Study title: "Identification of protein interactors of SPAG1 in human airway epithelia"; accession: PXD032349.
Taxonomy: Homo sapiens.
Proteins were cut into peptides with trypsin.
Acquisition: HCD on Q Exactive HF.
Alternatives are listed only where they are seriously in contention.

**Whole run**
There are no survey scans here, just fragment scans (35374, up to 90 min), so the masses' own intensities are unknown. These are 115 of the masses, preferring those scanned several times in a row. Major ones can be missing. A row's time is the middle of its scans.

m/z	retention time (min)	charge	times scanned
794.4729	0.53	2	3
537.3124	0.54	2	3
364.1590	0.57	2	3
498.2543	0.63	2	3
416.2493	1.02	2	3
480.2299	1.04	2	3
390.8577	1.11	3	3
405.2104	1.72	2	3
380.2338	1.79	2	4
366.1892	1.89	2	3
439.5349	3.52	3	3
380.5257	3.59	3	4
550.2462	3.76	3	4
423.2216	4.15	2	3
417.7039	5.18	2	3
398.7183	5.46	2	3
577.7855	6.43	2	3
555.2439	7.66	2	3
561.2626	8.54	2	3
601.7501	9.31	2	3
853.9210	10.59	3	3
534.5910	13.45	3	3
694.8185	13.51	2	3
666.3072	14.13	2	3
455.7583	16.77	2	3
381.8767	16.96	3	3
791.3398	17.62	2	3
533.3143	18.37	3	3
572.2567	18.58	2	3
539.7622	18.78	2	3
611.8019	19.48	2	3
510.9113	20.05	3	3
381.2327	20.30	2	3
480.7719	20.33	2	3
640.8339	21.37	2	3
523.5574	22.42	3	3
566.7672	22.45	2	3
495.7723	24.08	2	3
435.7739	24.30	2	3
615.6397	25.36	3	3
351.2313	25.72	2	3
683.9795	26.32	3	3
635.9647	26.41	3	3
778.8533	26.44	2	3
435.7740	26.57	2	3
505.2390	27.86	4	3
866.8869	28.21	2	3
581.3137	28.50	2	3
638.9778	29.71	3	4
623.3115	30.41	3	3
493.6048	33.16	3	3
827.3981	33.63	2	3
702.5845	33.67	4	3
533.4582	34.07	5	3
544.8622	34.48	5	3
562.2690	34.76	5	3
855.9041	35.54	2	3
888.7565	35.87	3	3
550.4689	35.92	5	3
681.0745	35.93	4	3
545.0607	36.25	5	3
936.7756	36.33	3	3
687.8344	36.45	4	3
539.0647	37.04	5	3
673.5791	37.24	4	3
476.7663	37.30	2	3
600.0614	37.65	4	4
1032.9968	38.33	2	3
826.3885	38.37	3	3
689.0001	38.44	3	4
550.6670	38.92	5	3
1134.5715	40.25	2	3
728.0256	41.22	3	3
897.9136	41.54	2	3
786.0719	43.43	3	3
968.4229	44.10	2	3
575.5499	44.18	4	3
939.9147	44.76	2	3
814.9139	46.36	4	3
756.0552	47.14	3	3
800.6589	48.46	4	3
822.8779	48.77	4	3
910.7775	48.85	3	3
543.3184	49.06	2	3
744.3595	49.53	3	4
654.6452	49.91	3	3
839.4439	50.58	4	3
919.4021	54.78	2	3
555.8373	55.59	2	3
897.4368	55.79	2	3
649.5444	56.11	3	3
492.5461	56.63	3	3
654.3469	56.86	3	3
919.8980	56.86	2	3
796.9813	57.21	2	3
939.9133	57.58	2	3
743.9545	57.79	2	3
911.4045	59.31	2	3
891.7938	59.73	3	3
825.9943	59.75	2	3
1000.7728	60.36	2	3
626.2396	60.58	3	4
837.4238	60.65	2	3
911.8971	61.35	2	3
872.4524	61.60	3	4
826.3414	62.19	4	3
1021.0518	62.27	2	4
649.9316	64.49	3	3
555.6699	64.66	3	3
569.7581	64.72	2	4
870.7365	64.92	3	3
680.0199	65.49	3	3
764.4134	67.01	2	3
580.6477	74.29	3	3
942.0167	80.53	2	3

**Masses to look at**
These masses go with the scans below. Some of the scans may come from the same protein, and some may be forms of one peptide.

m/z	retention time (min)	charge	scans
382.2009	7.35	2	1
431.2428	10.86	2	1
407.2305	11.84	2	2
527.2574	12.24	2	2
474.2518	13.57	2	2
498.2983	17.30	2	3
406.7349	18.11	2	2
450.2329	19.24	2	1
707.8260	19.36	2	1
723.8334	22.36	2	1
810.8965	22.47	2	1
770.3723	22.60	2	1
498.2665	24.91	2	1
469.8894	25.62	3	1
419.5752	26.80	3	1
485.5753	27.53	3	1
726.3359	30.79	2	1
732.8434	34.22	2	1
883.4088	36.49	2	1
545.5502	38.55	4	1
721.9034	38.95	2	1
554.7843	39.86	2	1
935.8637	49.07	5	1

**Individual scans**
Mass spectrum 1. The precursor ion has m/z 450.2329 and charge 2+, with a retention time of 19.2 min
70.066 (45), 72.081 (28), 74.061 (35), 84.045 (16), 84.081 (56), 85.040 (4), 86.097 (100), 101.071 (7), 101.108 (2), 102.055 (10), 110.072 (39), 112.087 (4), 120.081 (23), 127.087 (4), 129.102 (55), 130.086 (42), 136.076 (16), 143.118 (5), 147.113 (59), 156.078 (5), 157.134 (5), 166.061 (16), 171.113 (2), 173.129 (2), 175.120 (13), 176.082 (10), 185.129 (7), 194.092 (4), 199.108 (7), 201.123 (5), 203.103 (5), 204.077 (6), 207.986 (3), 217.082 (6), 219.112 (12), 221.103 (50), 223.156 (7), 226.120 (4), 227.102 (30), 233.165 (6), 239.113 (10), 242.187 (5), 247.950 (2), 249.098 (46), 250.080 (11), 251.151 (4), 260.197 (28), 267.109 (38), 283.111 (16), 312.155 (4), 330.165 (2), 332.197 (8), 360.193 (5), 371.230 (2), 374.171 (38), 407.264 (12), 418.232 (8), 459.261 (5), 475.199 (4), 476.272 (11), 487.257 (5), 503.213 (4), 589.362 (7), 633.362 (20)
Fragment ions: y1 147.113 | y2 260.197 | y4 476.272 | y5 589.362 | y1-H2O 129.102 | y1-NH3 130.086 | y2-H2O 242.187 | y3-H2O 371.230 | b3-CH4SO 360.193 | a2 283.111 | precursor-CH4SO++ 418.232 | int ISE-H2O 312.155 | int ISE 330.165 | imm. E-H2O 84.045 | imm. K-NH3 84.081 | imm. L/I 86.097 | imm. K 101.108 | imm. E 102.055 | imm. Y 136.076
Plausible peptides:
1. M(+15.99)YISELK | confident, 98%
Protein: Microtubule-actin cross-linking factor 1, isoforms 1/2/3/4/5 (MACF1, Q9UPN3)

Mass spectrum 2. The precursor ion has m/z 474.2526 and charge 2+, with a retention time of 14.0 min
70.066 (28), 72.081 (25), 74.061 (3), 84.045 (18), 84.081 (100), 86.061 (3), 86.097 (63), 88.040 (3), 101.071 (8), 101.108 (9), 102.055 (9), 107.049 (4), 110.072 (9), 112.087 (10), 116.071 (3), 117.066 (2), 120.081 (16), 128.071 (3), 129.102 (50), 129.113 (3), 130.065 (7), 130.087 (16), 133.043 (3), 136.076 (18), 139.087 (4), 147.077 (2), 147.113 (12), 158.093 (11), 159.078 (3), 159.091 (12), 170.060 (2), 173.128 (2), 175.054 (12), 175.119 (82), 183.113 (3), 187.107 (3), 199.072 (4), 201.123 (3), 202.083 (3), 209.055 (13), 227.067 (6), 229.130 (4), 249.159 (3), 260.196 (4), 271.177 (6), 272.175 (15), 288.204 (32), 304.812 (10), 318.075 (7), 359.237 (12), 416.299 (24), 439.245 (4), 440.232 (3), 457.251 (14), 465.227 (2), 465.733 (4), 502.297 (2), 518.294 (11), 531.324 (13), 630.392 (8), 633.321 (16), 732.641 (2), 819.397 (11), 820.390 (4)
Fragment ions: y1 175.119 | y2 288.204 | y4 518.294 | y5 633.321 | y6 819.397 | y1-NH3 158.093 | y2-NH3 271.177 | a1 101.108 | imm. T 74.061 | imm. E-H2O 84.045 | imm. K-NH3 84.081 | imm. L/I 86.097 | imm. D 88.040 | imm. E 102.055 | imm. R-NH3 112.087 | imm. R 129.113 | imm. W 159.091
Plausible peptides:
1. KWDTEIR | confident, 98%
Protein: Phosphatidylinositol 4-phosphate 3-kinase C2 domain-containing subunit alpha (PIK3C2A, O00443)

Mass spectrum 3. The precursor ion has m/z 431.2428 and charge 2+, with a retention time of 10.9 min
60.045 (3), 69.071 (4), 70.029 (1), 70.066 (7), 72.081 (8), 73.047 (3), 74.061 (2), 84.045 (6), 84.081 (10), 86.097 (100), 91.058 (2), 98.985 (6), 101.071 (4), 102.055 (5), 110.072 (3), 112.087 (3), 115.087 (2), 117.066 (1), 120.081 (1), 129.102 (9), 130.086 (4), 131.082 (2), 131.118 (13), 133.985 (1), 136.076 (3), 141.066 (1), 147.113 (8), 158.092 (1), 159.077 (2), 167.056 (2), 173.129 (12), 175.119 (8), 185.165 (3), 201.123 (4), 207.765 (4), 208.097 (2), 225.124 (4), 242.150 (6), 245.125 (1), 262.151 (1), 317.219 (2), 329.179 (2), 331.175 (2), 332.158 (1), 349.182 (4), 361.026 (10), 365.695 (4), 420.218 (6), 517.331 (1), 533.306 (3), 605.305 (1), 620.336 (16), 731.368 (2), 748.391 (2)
Fragment ions: y1 175.119 | y2 262.151 | y3 349.182 | y4 420.218 | y5 533.306 | y6 620.336 | y7 748.391 | b2 242.150 | b3 329.179 | y1-NH3 158.092 | y2-NH3 245.125 | y3-H2O 331.175 | y3-NH3 332.158 | y7-NH3 731.368 | y7-H2O++ 365.695 | b2-NH3 225.124 | int AS-CO 131.082 | int AS-H2O 141.066 | int AS 159.077 | int SL-CO 173.129 | int SL 201.123 | imm. S 60.045 | imm. Q-NH3 84.045 | imm. L/I 86.097 | imm. Q 101.071 | imm. R-NH3 112.087
Plausible peptides:
1. IQSLASSR | confident, 99%
Protein: Microtubule-actin cross-linking factor 1, isoforms 1/2/3/4/5 (MACF1, Q9UPN3)

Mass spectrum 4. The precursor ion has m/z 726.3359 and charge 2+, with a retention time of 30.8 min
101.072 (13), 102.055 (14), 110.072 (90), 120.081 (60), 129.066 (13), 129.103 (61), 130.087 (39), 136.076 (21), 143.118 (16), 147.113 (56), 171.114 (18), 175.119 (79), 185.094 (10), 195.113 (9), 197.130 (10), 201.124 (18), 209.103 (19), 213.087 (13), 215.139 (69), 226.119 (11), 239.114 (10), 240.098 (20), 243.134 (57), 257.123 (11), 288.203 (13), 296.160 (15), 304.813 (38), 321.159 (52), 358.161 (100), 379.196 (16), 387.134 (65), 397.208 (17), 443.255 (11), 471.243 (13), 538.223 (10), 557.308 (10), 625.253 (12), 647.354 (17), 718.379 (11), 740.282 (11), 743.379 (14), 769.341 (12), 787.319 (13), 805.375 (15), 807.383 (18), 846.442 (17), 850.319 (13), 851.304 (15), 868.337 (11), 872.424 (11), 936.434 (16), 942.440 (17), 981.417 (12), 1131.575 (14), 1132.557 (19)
Fragment ions: y1 147.113 | y4 538.223 | y5 625.253 | y6 740.282 | y7 868.337 | y8 981.417 | b2 243.134 | b3 358.161 | b4 471.243 | y1-H2O 129.103 | y1-NH3 130.087 | y7-H2O 850.319 | y7-NH3 851.304 | a2 215.139 | imm. Q 101.072 | imm. E 102.055
Plausible peptides:
1. LEDLLQDSM(+15.99)DEK | confident, 99%
Protein: Microtubule-actin cross-linking factor 1, isoforms 1/2/3/4/5 (MACF1, Q9UPN3)

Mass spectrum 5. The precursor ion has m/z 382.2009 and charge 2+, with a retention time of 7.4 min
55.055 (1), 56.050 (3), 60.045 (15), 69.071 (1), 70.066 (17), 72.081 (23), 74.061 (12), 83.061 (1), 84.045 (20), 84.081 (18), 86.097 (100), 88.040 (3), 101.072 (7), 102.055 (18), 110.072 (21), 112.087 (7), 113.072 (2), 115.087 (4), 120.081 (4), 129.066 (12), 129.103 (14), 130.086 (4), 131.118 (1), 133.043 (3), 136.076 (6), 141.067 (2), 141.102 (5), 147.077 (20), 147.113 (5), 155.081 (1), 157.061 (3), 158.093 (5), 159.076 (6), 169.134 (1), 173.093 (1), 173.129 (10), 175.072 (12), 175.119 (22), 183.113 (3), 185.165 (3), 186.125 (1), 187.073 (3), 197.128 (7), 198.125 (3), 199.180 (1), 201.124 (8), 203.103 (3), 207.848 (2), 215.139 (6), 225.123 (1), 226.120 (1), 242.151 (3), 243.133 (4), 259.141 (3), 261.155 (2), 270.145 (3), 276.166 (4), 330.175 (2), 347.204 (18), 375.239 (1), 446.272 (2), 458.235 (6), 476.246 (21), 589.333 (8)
Fragment ions: y1 175.119 | y2 276.166 | y3 347.204 | y4 476.246 | y5 589.333 | b2 175.072 | y1-NH3 158.093 | y2-NH3 259.141 | y3-NH3 330.175 | y4-H2O 458.235 | b2-H2O 157.061 | b3-H2O 270.145 | a1 60.045 | a2 147.077 | int AT-H2O 155.081 | int AT 173.093 | int SL-CO 173.129 | int SL-H2O 183.113 | int SL 201.124 | int LE-CO 215.139 | int LE-H2O 225.123 | int LE 243.133 | imm. T 74.061 | imm. E-H2O 84.045 | imm. L/I 86.097 | imm. E 102.055 | imm. R-NH3 112.087
Plausible peptides:
1. SSLEATR | confident, 99%
Protein: Microtubule-actin cross-linking factor 1, isoforms 1/2/3/4/5 (MACF1, Q9UPN3)

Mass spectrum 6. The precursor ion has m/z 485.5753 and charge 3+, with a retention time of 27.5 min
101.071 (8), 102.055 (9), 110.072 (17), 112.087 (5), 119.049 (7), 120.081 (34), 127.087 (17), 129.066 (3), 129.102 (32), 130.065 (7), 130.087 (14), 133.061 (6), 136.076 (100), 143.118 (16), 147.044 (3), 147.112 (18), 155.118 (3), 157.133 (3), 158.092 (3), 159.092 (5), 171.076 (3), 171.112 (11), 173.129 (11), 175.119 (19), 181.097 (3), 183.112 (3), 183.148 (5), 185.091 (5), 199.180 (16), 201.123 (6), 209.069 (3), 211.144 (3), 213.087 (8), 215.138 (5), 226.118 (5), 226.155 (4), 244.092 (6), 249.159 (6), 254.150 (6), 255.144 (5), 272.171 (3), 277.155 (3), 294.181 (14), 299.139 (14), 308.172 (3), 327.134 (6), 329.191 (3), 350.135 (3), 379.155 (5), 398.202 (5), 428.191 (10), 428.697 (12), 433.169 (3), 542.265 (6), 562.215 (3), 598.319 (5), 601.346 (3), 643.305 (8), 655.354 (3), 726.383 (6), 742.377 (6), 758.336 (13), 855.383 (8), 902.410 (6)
Fragment ions: y1 147.112 | y5 542.265 | y6 655.354 | y7 742.377 | y8 902.410 | b2 327.134 | y1-H2O 129.102 | y1-NH3 130.087 | a2 299.139 | imm. H 110.072 | imm. Y 136.076
Plausible peptides:
1. YYLIC(+57.02)SLSHNGK | confident, 99%
Protein: Phosphatidylinositol 4-phosphate 3-kinase C2 domain-containing subunit alpha (PIK3C2A, O00443)

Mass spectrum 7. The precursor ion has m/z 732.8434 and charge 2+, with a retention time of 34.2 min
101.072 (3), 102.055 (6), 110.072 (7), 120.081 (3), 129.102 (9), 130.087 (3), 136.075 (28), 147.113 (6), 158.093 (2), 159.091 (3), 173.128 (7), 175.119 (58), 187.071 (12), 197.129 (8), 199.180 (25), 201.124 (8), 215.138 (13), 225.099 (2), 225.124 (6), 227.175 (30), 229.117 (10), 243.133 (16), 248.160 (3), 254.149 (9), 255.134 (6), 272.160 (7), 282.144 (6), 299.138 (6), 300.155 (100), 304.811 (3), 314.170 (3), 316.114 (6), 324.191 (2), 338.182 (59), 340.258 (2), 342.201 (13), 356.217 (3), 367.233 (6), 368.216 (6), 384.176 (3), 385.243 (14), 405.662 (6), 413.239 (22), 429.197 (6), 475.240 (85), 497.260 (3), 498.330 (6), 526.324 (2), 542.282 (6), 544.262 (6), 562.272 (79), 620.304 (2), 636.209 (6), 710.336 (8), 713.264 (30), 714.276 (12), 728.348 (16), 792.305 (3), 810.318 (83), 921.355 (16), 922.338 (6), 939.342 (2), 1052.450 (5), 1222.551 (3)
Fragment ions: y1 147.113 | y8 1052.450 | y10 1222.551 | b2 243.133 | b3 300.155 | b4 413.239 | b5 542.282 | y1-H2O 129.102 | y1-NH3 130.087 | b2-H2O 225.124 | b3-H2O 282.144 | a2 215.138 | a3 272.160 | a4 385.243 | int EGIE 429.197 | imm. Q 101.072 | imm. E 102.055
Plausible peptides:
1. IEGIENM(+15.99)C(+57.02)NLQK | probable, 90%
Protein: Centriolin (CNTRL, Q7Z7A1)

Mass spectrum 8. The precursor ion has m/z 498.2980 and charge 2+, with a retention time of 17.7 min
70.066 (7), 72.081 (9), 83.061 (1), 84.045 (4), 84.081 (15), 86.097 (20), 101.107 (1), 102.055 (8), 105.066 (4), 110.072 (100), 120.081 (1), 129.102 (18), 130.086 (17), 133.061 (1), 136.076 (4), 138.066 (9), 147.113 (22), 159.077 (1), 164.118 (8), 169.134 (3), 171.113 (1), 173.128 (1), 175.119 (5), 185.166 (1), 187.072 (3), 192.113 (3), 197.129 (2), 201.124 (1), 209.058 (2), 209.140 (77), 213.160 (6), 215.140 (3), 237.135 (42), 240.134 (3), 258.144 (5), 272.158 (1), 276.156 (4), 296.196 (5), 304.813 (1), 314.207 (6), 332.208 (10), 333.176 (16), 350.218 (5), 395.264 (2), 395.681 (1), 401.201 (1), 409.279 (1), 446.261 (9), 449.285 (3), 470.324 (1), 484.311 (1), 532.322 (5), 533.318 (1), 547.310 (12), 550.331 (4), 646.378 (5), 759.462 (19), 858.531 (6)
Fragment ions: y1 147.113 | y2 276.156 | y3 333.176 | y4 446.261 | y5 547.310 | y6 646.378 | y7 759.462 | y8 858.531 | b2 237.135 | b3 350.218 | b4 449.285 | b5 550.331 | b6++ 332.208 | y1-H2O 129.102 | y1-NH3 130.086 | y2-H2O 258.144 | b5-H2O 532.322 | a2 209.140 | int GE-CO 159.077 | int LG 171.113 | int VT-CO 173.128 | int VL-CO 185.166 | int GE 187.072 | int TL-H2O 197.129 | int VT 201.124 | int VL 213.160 | int TL 215.140 | int TLG 272.158 | int LVT-H2O 296.196 | int LVT 314.207 | int TLGE 401.201 | imm. V 72.081 | imm. E-H2O 84.045 | imm. K-NH3 84.081 | imm. L/I 86.097 | imm. K 101.107 | imm. E 102.055 | imm. H 110.072
Plausible peptides:
1. HVLVTLGEK | confident, 99%
Protein: Myosin light polypeptide 6 (MYL6, P60660)

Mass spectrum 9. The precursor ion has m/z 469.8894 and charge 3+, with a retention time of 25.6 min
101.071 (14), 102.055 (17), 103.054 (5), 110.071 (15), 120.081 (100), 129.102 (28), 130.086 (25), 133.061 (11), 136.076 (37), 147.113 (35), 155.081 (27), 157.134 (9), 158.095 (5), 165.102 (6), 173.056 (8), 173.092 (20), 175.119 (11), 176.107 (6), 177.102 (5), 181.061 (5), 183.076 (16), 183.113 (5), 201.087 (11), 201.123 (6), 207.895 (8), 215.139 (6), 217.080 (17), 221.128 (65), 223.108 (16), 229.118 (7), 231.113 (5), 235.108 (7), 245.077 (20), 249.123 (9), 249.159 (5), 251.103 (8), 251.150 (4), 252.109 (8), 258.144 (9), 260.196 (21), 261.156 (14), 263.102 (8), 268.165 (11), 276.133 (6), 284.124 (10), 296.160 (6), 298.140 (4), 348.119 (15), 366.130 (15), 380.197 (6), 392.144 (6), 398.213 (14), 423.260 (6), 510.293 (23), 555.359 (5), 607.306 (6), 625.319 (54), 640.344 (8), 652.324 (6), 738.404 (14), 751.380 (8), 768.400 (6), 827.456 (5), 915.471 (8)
Fragment ions: y1 147.113 | y2 261.156 | y3 398.213 | y5 640.344 | y6 768.400 | y7 915.471 | b2 249.123 | y1-H2O 129.102 | y1-NH3 130.086 | y6-NH3 751.380 | b2-H2O 231.113 | a2 221.128 | int FDE 392.144 | imm. Q 101.071 | imm. E 102.055 | imm. H 110.071 | imm. F 120.081
Plausible peptides:
1. TFDEFQELHNK | confident, 99%
Protein: Phosphatidylinositol 4-phosphate 3-kinase C2 domain-containing subunit alpha (PIK3C2A, O00443)

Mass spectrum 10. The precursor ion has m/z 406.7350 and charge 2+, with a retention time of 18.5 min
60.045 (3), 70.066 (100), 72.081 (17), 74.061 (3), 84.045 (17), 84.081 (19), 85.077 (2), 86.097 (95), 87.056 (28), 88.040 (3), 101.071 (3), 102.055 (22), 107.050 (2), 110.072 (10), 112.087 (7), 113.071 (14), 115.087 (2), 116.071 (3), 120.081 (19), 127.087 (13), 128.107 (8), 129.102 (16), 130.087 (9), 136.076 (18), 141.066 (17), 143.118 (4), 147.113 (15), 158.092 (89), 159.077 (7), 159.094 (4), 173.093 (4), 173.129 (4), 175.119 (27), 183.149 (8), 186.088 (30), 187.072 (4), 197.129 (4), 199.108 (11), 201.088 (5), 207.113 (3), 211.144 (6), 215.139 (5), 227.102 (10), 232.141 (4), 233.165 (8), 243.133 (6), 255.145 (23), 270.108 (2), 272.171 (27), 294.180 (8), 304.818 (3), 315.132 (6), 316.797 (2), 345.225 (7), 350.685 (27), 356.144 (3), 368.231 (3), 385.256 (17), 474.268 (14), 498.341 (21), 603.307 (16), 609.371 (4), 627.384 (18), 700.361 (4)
Fragment ions: y1 175.119 | y2 272.171 | y3 385.256 | y4 498.341 | y5 627.384 | b2 186.088 | b3 315.132 | y2-NH3 255.145 | y3-NH3 368.231 | y5-H2O 609.371 | a1 87.056 | a2 158.092 | int AE-CO 173.093 | int AE 201.088 | int EI-CO 215.139 | int EI 243.133 | imm. P 70.066 | imm. E-H2O 84.045 | imm. L/I 86.097 | imm. E 102.055 | imm. R-NH3 112.087 | a2 iso1 159.094
Plausible peptides:
1. NAEILPR | possible, 50%
2. NAELLPR | possible, 50%
Protein: Inactive serine/threonine-protein kinase TEX14 (TEX14, Q8IWB6) (or a close relative)
Likely co-fragmented peptide: LPEELGR, 2+, precursor 407.23. Ions: b2 211.144 | y2 232.141 | y3 345.225 | y4 474.268 | y5 603.307 | y6 700.361

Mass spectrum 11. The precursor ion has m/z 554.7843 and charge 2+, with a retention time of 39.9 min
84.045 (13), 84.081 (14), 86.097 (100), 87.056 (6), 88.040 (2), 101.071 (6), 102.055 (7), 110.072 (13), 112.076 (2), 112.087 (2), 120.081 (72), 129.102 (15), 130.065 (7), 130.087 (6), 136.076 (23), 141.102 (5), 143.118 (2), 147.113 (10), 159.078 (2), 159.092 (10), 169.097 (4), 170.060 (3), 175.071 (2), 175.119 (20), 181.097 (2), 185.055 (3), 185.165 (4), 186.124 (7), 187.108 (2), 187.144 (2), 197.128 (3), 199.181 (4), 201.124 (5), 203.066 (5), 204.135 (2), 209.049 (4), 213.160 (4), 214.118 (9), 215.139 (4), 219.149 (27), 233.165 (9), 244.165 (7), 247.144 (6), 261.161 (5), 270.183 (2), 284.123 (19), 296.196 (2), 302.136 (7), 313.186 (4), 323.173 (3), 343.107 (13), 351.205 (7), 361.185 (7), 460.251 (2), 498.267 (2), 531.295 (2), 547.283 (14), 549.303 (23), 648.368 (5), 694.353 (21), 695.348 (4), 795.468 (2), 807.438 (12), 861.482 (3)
Fragment ions: y1 175.119 | y3 361.185 | y4 460.251 | y5 547.283 | y6 694.353 | y7 807.438 | b2 203.066 | b3 302.136 | b2-H2O 185.055 | b3-H2O 284.123 | a1 88.040 | a2 175.071 | int SV-H2O 169.097 | int VL-CO 185.165 | int SV 187.108 | int VL 213.160 | int LF-CO 233.165 | int LF 261.161 | imm. L/I 86.097 | imm. R-NH3 112.087 | imm. F 120.081
Plausible peptides:
1. DSVLFSVADR | confident, 99%
Protein: Microtubule-actin cross-linking factor 1, isoforms 1/2/3/4/5 (MACF1, Q9UPN3)
Likely co-fragmented peptide: FVNVVPTFGK, 2+, precursor 554.31. Ions: y1 147.113 | y2 204.135 | b2 247.144 | y3 351.205 | y5 549.303 | y6 648.368 | y8 861.482

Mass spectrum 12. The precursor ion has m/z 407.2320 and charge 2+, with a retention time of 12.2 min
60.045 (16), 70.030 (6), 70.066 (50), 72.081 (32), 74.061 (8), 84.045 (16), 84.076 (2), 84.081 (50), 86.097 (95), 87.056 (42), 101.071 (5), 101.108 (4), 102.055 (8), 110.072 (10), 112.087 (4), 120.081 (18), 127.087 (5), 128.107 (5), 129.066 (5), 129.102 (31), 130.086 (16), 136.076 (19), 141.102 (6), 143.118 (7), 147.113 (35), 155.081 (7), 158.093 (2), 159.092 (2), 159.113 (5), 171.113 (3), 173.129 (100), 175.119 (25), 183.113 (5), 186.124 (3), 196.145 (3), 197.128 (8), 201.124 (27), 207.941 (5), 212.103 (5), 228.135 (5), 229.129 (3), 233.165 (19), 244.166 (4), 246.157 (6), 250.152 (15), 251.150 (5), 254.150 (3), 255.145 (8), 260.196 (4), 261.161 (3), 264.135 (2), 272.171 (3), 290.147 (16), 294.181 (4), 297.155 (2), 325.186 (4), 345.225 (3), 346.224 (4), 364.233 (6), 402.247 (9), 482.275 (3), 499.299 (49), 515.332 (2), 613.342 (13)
Fragment ions: y1 175.119 | y2 246.157 | y3 345.225 | y4 402.247 | y5 499.299 | y5++ 250.152 | y6 613.342 | b2 201.124 | y1-NH3 158.093 | y2-NH3 229.129 | y5-NH3 482.275 | b2-H2O 183.113 | b3-H2O 297.155 | a1 60.045 | a2 173.129 | int PG-CO 127.087 | int VA-CO 143.118 | int PG 155.081 | int VA 171.113 | int NP 212.103 | int LN 228.135 | int PGV 254.150 | int LNP 325.186 | imm. P 70.066 | imm. V 72.081 | imm. L/I 86.097 | imm. N 87.056 | imm. R-NH3 112.087
Plausible peptides:
1. SLNPGVAR | confident, 99%
Protein: C-X-C motif chemokine 17 (CXCL17, Q6UXB2)

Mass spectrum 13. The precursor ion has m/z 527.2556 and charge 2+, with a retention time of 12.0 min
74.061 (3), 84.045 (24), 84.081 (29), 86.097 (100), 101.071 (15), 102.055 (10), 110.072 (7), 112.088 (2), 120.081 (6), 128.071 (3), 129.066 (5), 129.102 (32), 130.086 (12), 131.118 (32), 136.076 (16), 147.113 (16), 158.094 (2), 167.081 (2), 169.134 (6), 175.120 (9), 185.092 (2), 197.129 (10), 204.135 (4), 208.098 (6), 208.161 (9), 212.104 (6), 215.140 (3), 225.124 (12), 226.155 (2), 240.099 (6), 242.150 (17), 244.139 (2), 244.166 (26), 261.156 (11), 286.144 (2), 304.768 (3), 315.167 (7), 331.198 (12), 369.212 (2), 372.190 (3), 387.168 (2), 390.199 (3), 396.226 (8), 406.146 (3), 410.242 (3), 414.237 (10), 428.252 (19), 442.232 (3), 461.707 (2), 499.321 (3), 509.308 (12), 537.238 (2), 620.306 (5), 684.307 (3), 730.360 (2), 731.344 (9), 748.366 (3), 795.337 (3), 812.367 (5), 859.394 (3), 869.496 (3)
Fragment ions: y1 147.113 | y2 261.156 | y3 390.199 | y4 537.238 | y5 684.307 | y6 812.367 | b2 242.150 | y1-H2O 129.102 | y1-NH3 130.086 | y3-H2O 372.190 | y5-CH4SO 620.306 | y6-CH4SO 748.366 | y6-NH3 795.337 | y7-H2O++ 461.707 | b2-NH3 225.124 | imm. E-H2O 84.045 | imm. K-NH3 84.081 | imm. L/I 86.097 | imm. Q 101.071 | imm. E 102.055 | imm. F 120.081
Plausible peptides:
1. LQQFM(+15.99)ENK | confident, 99%
Protein: Microtubule-actin cross-linking factor 1, isoforms 1/2/3/4/5 (MACF1, Q9UPN3)

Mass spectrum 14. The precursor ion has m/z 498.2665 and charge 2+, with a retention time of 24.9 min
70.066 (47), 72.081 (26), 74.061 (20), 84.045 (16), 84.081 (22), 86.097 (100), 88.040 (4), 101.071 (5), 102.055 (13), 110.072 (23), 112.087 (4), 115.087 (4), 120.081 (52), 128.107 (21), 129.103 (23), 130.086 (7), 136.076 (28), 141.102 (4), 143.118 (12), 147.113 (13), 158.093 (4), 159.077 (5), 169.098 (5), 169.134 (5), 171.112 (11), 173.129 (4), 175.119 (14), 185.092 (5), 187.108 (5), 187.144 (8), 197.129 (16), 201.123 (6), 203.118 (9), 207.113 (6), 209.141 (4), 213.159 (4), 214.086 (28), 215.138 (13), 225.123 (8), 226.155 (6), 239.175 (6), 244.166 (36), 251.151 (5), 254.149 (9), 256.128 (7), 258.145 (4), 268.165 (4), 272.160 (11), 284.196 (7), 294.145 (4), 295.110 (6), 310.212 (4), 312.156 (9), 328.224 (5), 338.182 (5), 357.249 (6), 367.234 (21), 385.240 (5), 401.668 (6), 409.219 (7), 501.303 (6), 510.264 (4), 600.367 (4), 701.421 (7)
Fragment ions: y1 147.113 | y2 244.166 | y3 357.249 | y5 501.303 | y5++ 251.151 | y6 600.367 | y7 701.421 | b2 295.110 | y1-H2O 129.103 | y1-NH3 130.086 | y2-H2O 226.155 | int SGL 258.145 | int GLP 268.165 | imm. P 70.066 | imm. V 72.081 | imm. T 74.061 | imm. K-NH3 84.081 | imm. L/I 86.097 | imm. F 120.081
Plausible peptides:
1. FM(+15.99)TVSGLPK | confident, 99%
Protein: C-X-C motif chemokine 17 (CXCL17, Q6UXB2)

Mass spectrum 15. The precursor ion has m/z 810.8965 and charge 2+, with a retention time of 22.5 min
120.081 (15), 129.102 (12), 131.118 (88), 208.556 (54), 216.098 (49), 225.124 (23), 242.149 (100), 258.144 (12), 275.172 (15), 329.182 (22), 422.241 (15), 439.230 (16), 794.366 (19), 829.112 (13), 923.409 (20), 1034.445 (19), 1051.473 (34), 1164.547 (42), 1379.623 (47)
Fragment ions: y2 275.172 | y3 422.241 | y6 794.366 | y7 923.409 | y8 1051.473 | y9 1164.547 | y11 1379.623 | b2 242.149 | b3 329.182 | y1-H2O 129.102 | y2-NH3 258.144 | y8-NH3 1034.445 | b2-NH3 225.124 | b4-H2O 439.230 | int QS 216.098 | imm. F 120.081
Plausible peptides:
1. LQSQLQENEEFQK | confident, 99%
Protein: Microtubule-actin cross-linking factor 1, isoforms 1/2/3/4/5 (MACF1, Q9UPN3)

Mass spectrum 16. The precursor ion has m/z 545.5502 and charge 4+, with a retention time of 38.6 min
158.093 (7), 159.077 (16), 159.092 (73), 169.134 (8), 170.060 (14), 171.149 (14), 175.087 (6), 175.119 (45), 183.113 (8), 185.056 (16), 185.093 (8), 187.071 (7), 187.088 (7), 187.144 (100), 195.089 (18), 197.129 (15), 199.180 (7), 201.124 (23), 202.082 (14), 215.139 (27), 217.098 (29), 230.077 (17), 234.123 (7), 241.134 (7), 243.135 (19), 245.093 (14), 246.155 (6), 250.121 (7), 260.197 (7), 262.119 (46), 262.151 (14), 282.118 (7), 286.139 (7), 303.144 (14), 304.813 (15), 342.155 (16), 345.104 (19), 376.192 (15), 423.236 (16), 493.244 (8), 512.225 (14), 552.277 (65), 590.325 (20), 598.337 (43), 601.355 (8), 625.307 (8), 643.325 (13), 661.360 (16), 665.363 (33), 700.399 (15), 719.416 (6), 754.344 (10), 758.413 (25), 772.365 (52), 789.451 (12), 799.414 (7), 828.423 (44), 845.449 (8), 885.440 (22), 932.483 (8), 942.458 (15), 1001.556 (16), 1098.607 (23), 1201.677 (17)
Fragment ions: y2 260.197 | y6 700.399 | y9 1001.556 | y10 1098.607 | y11++ 598.337 | b2 195.089 | b3 342.155 | b6 643.325 | b7 772.365 | b8 885.440 | b5-H2O 512.225 | b6-H2O 625.307 | b7-H2O 754.344 | int PST 286.139
Plausible peptides:
1. GHFTSLELVPPSTLTTTHLK | confident, 99%
Protein: Microtubule-actin cross-linking factor 1, isoforms 1/2/3/4/5 (MACF1, Q9UPN3)

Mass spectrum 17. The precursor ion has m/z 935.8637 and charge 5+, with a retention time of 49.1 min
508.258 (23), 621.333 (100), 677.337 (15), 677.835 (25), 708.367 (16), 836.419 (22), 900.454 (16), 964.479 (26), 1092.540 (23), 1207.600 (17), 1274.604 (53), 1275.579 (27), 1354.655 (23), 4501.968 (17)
Fragment ions: y10 1274.604 | b4 508.258 | b5 621.333 | b6 708.367 | b7 836.419 | b8 964.479 | b9 1092.540 | b11++ 677.337 | b11++ iso1 677.835
Plausible peptides:
1. HQELLSQQQNFILATQSAQAFLDQHGHNLTPEEQQM(+15.99)LQQK isolated at M+2 | possible, 50%
Protein: Microtubule-actin cross-linking factor 1, isoforms 1/2/3/4/5 (MACF1, Q9UPN3), if the peptide is right

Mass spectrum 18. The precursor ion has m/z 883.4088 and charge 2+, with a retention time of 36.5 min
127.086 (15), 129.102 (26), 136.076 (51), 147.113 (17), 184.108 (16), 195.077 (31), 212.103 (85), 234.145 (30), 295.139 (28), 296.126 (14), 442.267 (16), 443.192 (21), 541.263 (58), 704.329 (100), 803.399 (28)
Fragment ions: y1 147.113 | y2 234.145 | y5 541.263 | y6 704.329 | y7 803.399 | b2 212.103 | y1-H2O 129.102 | b2-NH3 195.077 | b3-H2O 295.139 | b3-NH3 296.126 | b4-NH3 443.192 | a2 184.108 | imm. Y 136.076
Plausible peptides:
1. NPTFNEM(+15.99)LVYSGYSK | probable, 90%
Protein: Phosphatidylinositol 4-phosphate 3-kinase C2 domain-containing subunit alpha (PIK3C2A, O00443)

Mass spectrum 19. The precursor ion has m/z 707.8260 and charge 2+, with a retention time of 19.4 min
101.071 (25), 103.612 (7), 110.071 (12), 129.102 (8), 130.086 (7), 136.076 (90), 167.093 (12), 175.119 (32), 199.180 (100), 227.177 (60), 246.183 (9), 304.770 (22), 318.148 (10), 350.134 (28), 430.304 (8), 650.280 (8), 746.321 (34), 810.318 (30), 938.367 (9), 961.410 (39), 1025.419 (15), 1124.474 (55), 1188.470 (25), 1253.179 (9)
Fragment ions: y1 175.119 | y5 650.280 | y6 810.318 | y7 938.367 | y8 1025.419 | y9 1188.470 | b2 227.177 | y6-CH4SO 746.321 | y8-CH4SO 961.410 | y9-CH4SO 1124.474 | a2 199.180 | imm. Q 101.071 | imm. Y 136.076
Plausible peptides:
1. ILYSQC(+57.02)GD(+57.02)VM(+15.99)R | likely, 70%
Protein: Myosin light polypeptide 6 (MYL6, P60660) (or a close relative), if the peptide is right

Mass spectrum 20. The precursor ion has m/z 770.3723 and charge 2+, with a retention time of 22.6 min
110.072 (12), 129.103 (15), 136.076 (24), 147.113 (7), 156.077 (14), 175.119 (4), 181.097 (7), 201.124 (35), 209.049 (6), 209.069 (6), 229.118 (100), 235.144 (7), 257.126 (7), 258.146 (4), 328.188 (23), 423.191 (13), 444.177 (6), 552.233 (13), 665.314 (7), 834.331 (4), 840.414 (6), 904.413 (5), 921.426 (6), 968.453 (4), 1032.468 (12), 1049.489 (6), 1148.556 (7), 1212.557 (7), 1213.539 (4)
Fragment ions: y1 147.113 | y3 423.191 | y4 552.233 | y5 665.314 | y7 921.426 | y8 1049.489 | y9 1212.557 | b2 229.118 | b3 328.188 | y1-H2O 129.103 | y2-H2O 258.146 | y7-NH3 904.413 | y8-NH3 1032.468 | y9-CH4SO 1148.556 | a2 201.124 | int QQ 257.126 | imm. Y 136.076
Plausible peptides:
1. VEVYQQQIEM(+15.99)EK | confident, 99%
Protein: Microtubule-actin cross-linking factor 1, isoforms 1/2/3/4/5 (MACF1, Q9UPN3)

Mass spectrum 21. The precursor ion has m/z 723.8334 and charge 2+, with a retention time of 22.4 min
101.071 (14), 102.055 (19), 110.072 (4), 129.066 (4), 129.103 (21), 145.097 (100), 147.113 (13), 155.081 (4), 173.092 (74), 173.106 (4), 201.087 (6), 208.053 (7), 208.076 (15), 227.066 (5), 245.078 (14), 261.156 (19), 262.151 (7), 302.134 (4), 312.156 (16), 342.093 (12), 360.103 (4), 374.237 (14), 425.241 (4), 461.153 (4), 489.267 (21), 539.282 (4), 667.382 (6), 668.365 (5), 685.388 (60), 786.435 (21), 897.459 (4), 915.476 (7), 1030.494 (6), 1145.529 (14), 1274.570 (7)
Fragment ions: y1 147.113 | y2 261.156 | y3 374.237 | y4 489.267 | y6 685.388 | y7 786.435 | y8 915.476 | y9 1030.494 | y10 1145.529 | y11 1274.570 | b2 173.092 | b3 302.134 | y1-H2O 129.103 | y6-H2O 667.382 | y6-NH3 668.365 | y8-H2O 897.459 | b2-H2O 155.081 | a2 145.097 | int AE 201.087 | int ED-H2O 227.066 | int ED 245.078 | int PVD 312.156 | int EDD-H2O 342.093 | int EDD 360.103 | int PVDL 425.241 | int DDET 461.153 | int PVDLN 539.282 | imm. E 102.055
Plausible peptides:
1. TAEDDETPVDLNK | confident, 99%
Protein: Phosphatidylinositol 4-phosphate 3-kinase C2 domain-containing subunit alpha (PIK3C2A, O00443)

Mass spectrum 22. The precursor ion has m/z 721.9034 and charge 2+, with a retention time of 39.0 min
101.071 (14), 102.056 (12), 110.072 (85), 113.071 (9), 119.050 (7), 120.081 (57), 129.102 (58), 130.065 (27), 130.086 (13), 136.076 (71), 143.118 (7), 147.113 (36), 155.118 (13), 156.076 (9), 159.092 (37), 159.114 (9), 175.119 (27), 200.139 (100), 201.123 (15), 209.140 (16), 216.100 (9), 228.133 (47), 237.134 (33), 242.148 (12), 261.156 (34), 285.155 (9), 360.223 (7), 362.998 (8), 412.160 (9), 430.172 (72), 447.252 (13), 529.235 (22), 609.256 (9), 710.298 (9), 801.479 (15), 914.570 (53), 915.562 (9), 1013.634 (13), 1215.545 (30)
Fragment ions: y1 147.113 | y3 261.156 | y4 360.223 | y5 447.252 | y9 801.479 | y10 914.570 | y11 1013.634 | b3 430.172 | b4 529.235 | y1-H2O 129.102 | y1-NH3 130.086 | b3-H2O 412.160 | int LS 201.123 | int HV-CO 209.140 | int HV 237.134 | int LGA 242.148 | imm. E 102.056 | imm. H 110.072 | imm. Y 136.076
Plausible peptides:
1. YEHVLGALLSVGGK | confident, 99%
Protein: Phosphatidylinositol 4-phosphate 3-kinase C2 domain-containing subunit alpha (PIK3C2A, O00443)

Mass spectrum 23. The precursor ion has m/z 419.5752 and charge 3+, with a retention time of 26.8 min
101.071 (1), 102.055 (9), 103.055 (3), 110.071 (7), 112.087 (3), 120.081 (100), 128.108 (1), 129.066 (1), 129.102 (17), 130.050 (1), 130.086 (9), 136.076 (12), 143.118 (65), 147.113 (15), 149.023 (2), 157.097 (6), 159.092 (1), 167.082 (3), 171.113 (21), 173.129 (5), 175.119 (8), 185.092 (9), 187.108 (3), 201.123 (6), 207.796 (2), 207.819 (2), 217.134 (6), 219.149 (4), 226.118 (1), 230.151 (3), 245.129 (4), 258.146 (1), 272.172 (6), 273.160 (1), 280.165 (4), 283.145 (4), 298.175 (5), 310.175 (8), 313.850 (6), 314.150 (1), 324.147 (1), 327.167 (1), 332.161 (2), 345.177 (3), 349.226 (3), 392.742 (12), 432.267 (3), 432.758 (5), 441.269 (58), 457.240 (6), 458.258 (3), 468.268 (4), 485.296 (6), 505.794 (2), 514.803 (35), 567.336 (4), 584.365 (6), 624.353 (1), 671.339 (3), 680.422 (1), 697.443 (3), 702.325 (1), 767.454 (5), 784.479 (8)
Fragment ions: y1 175.119 | y2 272.172 | y4 485.296 | y6 697.443 | y6++ 349.226 | y7 784.479 | y7++ 392.742 | b1 171.113 | b2 258.146 | b3 345.177 | y4-NH3 468.268 | y6-NH3 680.422 | y7-NH3 767.454 | b3-H2O 327.167 | a1 143.118 | a2 230.151 | imm. Q 101.071 | imm. R-NH3 112.087
Plausible peptides:
1. (+57.02)-LSSQSVIGRPR | likely, 80%
Protein: Keratin, type I cytoskeletal 12 (KRT12, Q99456) (or a close relative), a common contaminant, if the peptide is right

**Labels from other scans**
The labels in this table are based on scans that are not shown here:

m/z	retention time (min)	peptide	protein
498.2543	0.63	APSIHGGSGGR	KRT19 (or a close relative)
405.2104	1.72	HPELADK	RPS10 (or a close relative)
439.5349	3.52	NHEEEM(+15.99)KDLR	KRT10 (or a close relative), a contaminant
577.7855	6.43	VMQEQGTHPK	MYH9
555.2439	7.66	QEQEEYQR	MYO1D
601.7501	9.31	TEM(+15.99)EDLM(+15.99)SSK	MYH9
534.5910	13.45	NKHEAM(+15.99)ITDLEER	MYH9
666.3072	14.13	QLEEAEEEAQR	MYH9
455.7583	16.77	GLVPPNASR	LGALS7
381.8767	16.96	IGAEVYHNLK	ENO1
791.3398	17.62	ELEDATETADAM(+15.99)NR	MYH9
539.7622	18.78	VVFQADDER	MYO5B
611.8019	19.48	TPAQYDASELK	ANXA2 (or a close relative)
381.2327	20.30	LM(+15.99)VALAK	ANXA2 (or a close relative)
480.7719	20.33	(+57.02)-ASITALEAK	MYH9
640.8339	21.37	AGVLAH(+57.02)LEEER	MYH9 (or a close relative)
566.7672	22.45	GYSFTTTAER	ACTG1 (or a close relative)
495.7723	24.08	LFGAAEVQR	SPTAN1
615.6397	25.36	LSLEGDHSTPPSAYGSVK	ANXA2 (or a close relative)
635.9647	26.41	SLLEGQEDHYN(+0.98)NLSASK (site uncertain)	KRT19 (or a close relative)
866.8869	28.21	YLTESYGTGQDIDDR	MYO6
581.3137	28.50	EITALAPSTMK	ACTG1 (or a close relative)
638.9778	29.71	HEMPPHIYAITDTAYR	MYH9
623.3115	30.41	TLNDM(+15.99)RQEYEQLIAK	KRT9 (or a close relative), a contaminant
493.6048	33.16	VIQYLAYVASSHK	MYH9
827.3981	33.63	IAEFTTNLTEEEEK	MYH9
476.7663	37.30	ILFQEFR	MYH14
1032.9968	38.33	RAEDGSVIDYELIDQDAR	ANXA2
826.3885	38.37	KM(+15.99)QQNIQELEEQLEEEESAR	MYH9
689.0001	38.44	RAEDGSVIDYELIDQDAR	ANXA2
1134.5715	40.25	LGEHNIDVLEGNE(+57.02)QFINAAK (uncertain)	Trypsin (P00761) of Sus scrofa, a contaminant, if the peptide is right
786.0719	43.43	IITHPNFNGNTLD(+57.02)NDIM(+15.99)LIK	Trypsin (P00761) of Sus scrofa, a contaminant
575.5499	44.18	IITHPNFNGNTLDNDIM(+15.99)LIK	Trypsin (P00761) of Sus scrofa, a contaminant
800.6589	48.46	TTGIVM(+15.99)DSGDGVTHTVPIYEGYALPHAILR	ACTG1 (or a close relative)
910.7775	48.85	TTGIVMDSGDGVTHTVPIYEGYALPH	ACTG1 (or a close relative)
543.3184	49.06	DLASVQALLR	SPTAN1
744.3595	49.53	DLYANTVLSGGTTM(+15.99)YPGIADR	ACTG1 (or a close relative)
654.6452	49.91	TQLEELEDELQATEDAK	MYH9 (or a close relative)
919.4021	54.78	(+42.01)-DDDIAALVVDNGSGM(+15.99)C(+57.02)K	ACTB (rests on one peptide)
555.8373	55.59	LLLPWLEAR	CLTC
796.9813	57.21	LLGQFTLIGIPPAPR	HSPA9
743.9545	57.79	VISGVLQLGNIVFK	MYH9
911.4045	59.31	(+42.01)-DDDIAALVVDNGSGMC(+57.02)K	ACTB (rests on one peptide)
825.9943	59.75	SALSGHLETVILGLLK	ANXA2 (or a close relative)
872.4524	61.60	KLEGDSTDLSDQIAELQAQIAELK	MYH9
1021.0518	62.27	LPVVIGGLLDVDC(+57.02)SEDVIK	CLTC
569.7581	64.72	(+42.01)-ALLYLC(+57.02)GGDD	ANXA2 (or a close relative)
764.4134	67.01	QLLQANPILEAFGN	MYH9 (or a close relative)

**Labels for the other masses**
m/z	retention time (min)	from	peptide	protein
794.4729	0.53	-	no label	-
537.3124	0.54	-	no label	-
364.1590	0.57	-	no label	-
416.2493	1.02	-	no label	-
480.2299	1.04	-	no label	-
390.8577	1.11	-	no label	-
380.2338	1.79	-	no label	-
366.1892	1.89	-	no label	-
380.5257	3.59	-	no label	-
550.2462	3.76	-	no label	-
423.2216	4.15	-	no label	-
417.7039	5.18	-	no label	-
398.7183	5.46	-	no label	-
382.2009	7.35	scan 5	SSLEATR	MACF1
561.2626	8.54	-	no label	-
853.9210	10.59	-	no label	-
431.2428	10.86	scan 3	IQSLASSR	MACF1
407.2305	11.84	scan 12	SLNPGVAR	CXCL17
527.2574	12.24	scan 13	LQQFM(+15.99)ENK	MACF1
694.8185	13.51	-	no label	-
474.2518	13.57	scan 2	KWDTEIR	PIK3C2A
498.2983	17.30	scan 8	HVLVTLGEK	MYL6
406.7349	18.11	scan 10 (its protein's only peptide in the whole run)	NAEILPR (I or L uncertain)	TEX14 (or a close relative) (rests on one peptide)
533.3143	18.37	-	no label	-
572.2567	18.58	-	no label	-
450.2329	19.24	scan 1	M(+15.99)YISELK	MACF1
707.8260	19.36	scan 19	ILYSQC(+57.02)GD(+57.02)VM(+15.99)R (uncertain)	MYL6 (or a close relative), if the peptide is right
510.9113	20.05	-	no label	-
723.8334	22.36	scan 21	TAEDDETPVDLNK	PIK3C2A
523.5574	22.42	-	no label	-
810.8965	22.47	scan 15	LQSQLQENEEFQK	MACF1
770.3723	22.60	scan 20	VEVYQQQIEM(+15.99)EK	MACF1
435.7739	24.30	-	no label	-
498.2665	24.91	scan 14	FM(+15.99)TVSGLPK	CXCL17
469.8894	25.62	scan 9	TFDEFQELHNK	PIK3C2A
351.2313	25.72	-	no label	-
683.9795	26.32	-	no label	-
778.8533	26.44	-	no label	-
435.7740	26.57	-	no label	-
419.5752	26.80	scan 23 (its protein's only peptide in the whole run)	(+57.02)-LSSQSVIGRPR (uncertain)	KRT12 (or a close relative), a contaminant, if the peptide is right (rests on one peptide)
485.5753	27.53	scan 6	YYLIC(+57.02)SLSHNGK	PIK3C2A
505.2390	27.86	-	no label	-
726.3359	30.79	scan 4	LEDLLQDSM(+15.99)DEK	MACF1
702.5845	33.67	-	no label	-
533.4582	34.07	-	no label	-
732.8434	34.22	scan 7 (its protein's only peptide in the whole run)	IEGIENM(+15.99)C(+57.02)NLQK	CNTRL (rests on one peptide)
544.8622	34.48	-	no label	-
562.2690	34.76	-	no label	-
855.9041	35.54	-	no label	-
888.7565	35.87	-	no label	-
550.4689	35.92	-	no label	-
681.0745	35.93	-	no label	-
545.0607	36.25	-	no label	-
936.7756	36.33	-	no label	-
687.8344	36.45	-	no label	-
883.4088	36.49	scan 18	NPTFNEM(+15.99)LVYSGYSK	PIK3C2A
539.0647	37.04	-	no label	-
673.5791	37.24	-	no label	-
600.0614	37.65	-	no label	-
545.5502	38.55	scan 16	GHFTSLELVPPSTLTTTHLK	MACF1
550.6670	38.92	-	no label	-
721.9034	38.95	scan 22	YEHVLGALLSVGGK	PIK3C2A
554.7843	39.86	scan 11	DSVLFSVADR	MACF1
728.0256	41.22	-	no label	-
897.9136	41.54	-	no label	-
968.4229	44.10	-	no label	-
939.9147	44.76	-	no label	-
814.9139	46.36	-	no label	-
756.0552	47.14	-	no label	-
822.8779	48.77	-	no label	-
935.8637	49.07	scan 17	HQELLSQQQNFILATQSAQAFLDQHGHNLTPEEQQM(+15.99)LQQK isolated at M+2 (only a guess)	MACF1, if the peptide is right
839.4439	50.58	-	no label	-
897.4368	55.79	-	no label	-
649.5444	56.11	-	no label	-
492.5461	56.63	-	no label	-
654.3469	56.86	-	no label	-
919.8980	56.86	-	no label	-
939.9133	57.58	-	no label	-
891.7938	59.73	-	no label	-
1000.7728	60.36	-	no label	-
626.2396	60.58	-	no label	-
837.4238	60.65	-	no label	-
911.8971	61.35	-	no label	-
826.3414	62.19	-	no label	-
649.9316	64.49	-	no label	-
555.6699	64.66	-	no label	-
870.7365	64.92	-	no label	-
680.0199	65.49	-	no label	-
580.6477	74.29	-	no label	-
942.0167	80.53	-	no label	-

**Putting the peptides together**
- Scans 1, 3, 4, 5, 11, 13, 15, 16 and 20: 9 peptides of Microtubule-actin cross-linking factor 1, isoforms 1/2/3/4/5 (MACF1, Q9UPN3). These scans cover residues 530-549, 824-835, 1006-1015, 1048-1054, 1071-1078, 4167-4173, 4233-4240, 4834-4846 and 6161-6172 of its 7388 residues. Scan 17 may belong here too.
- Scans 2, 6, 9, 18, 21 and 22: 6 peptides of Phosphatidylinositol 4-phosphate 3-kinase C2 domain-containing subunit alpha (PIK3C2A, O00443). These scans cover residues 498-504, 520-532, 707-718, 1027-1040, 1462-1472 and 1620-1634 of its 1686 residues.
- Scans 12 and 14: 2 peptides of C-X-C motif chemokine 17 (CXCL17, Q6UXB2). These scans cover residues 23-30 and 64-72 of its 119 residues.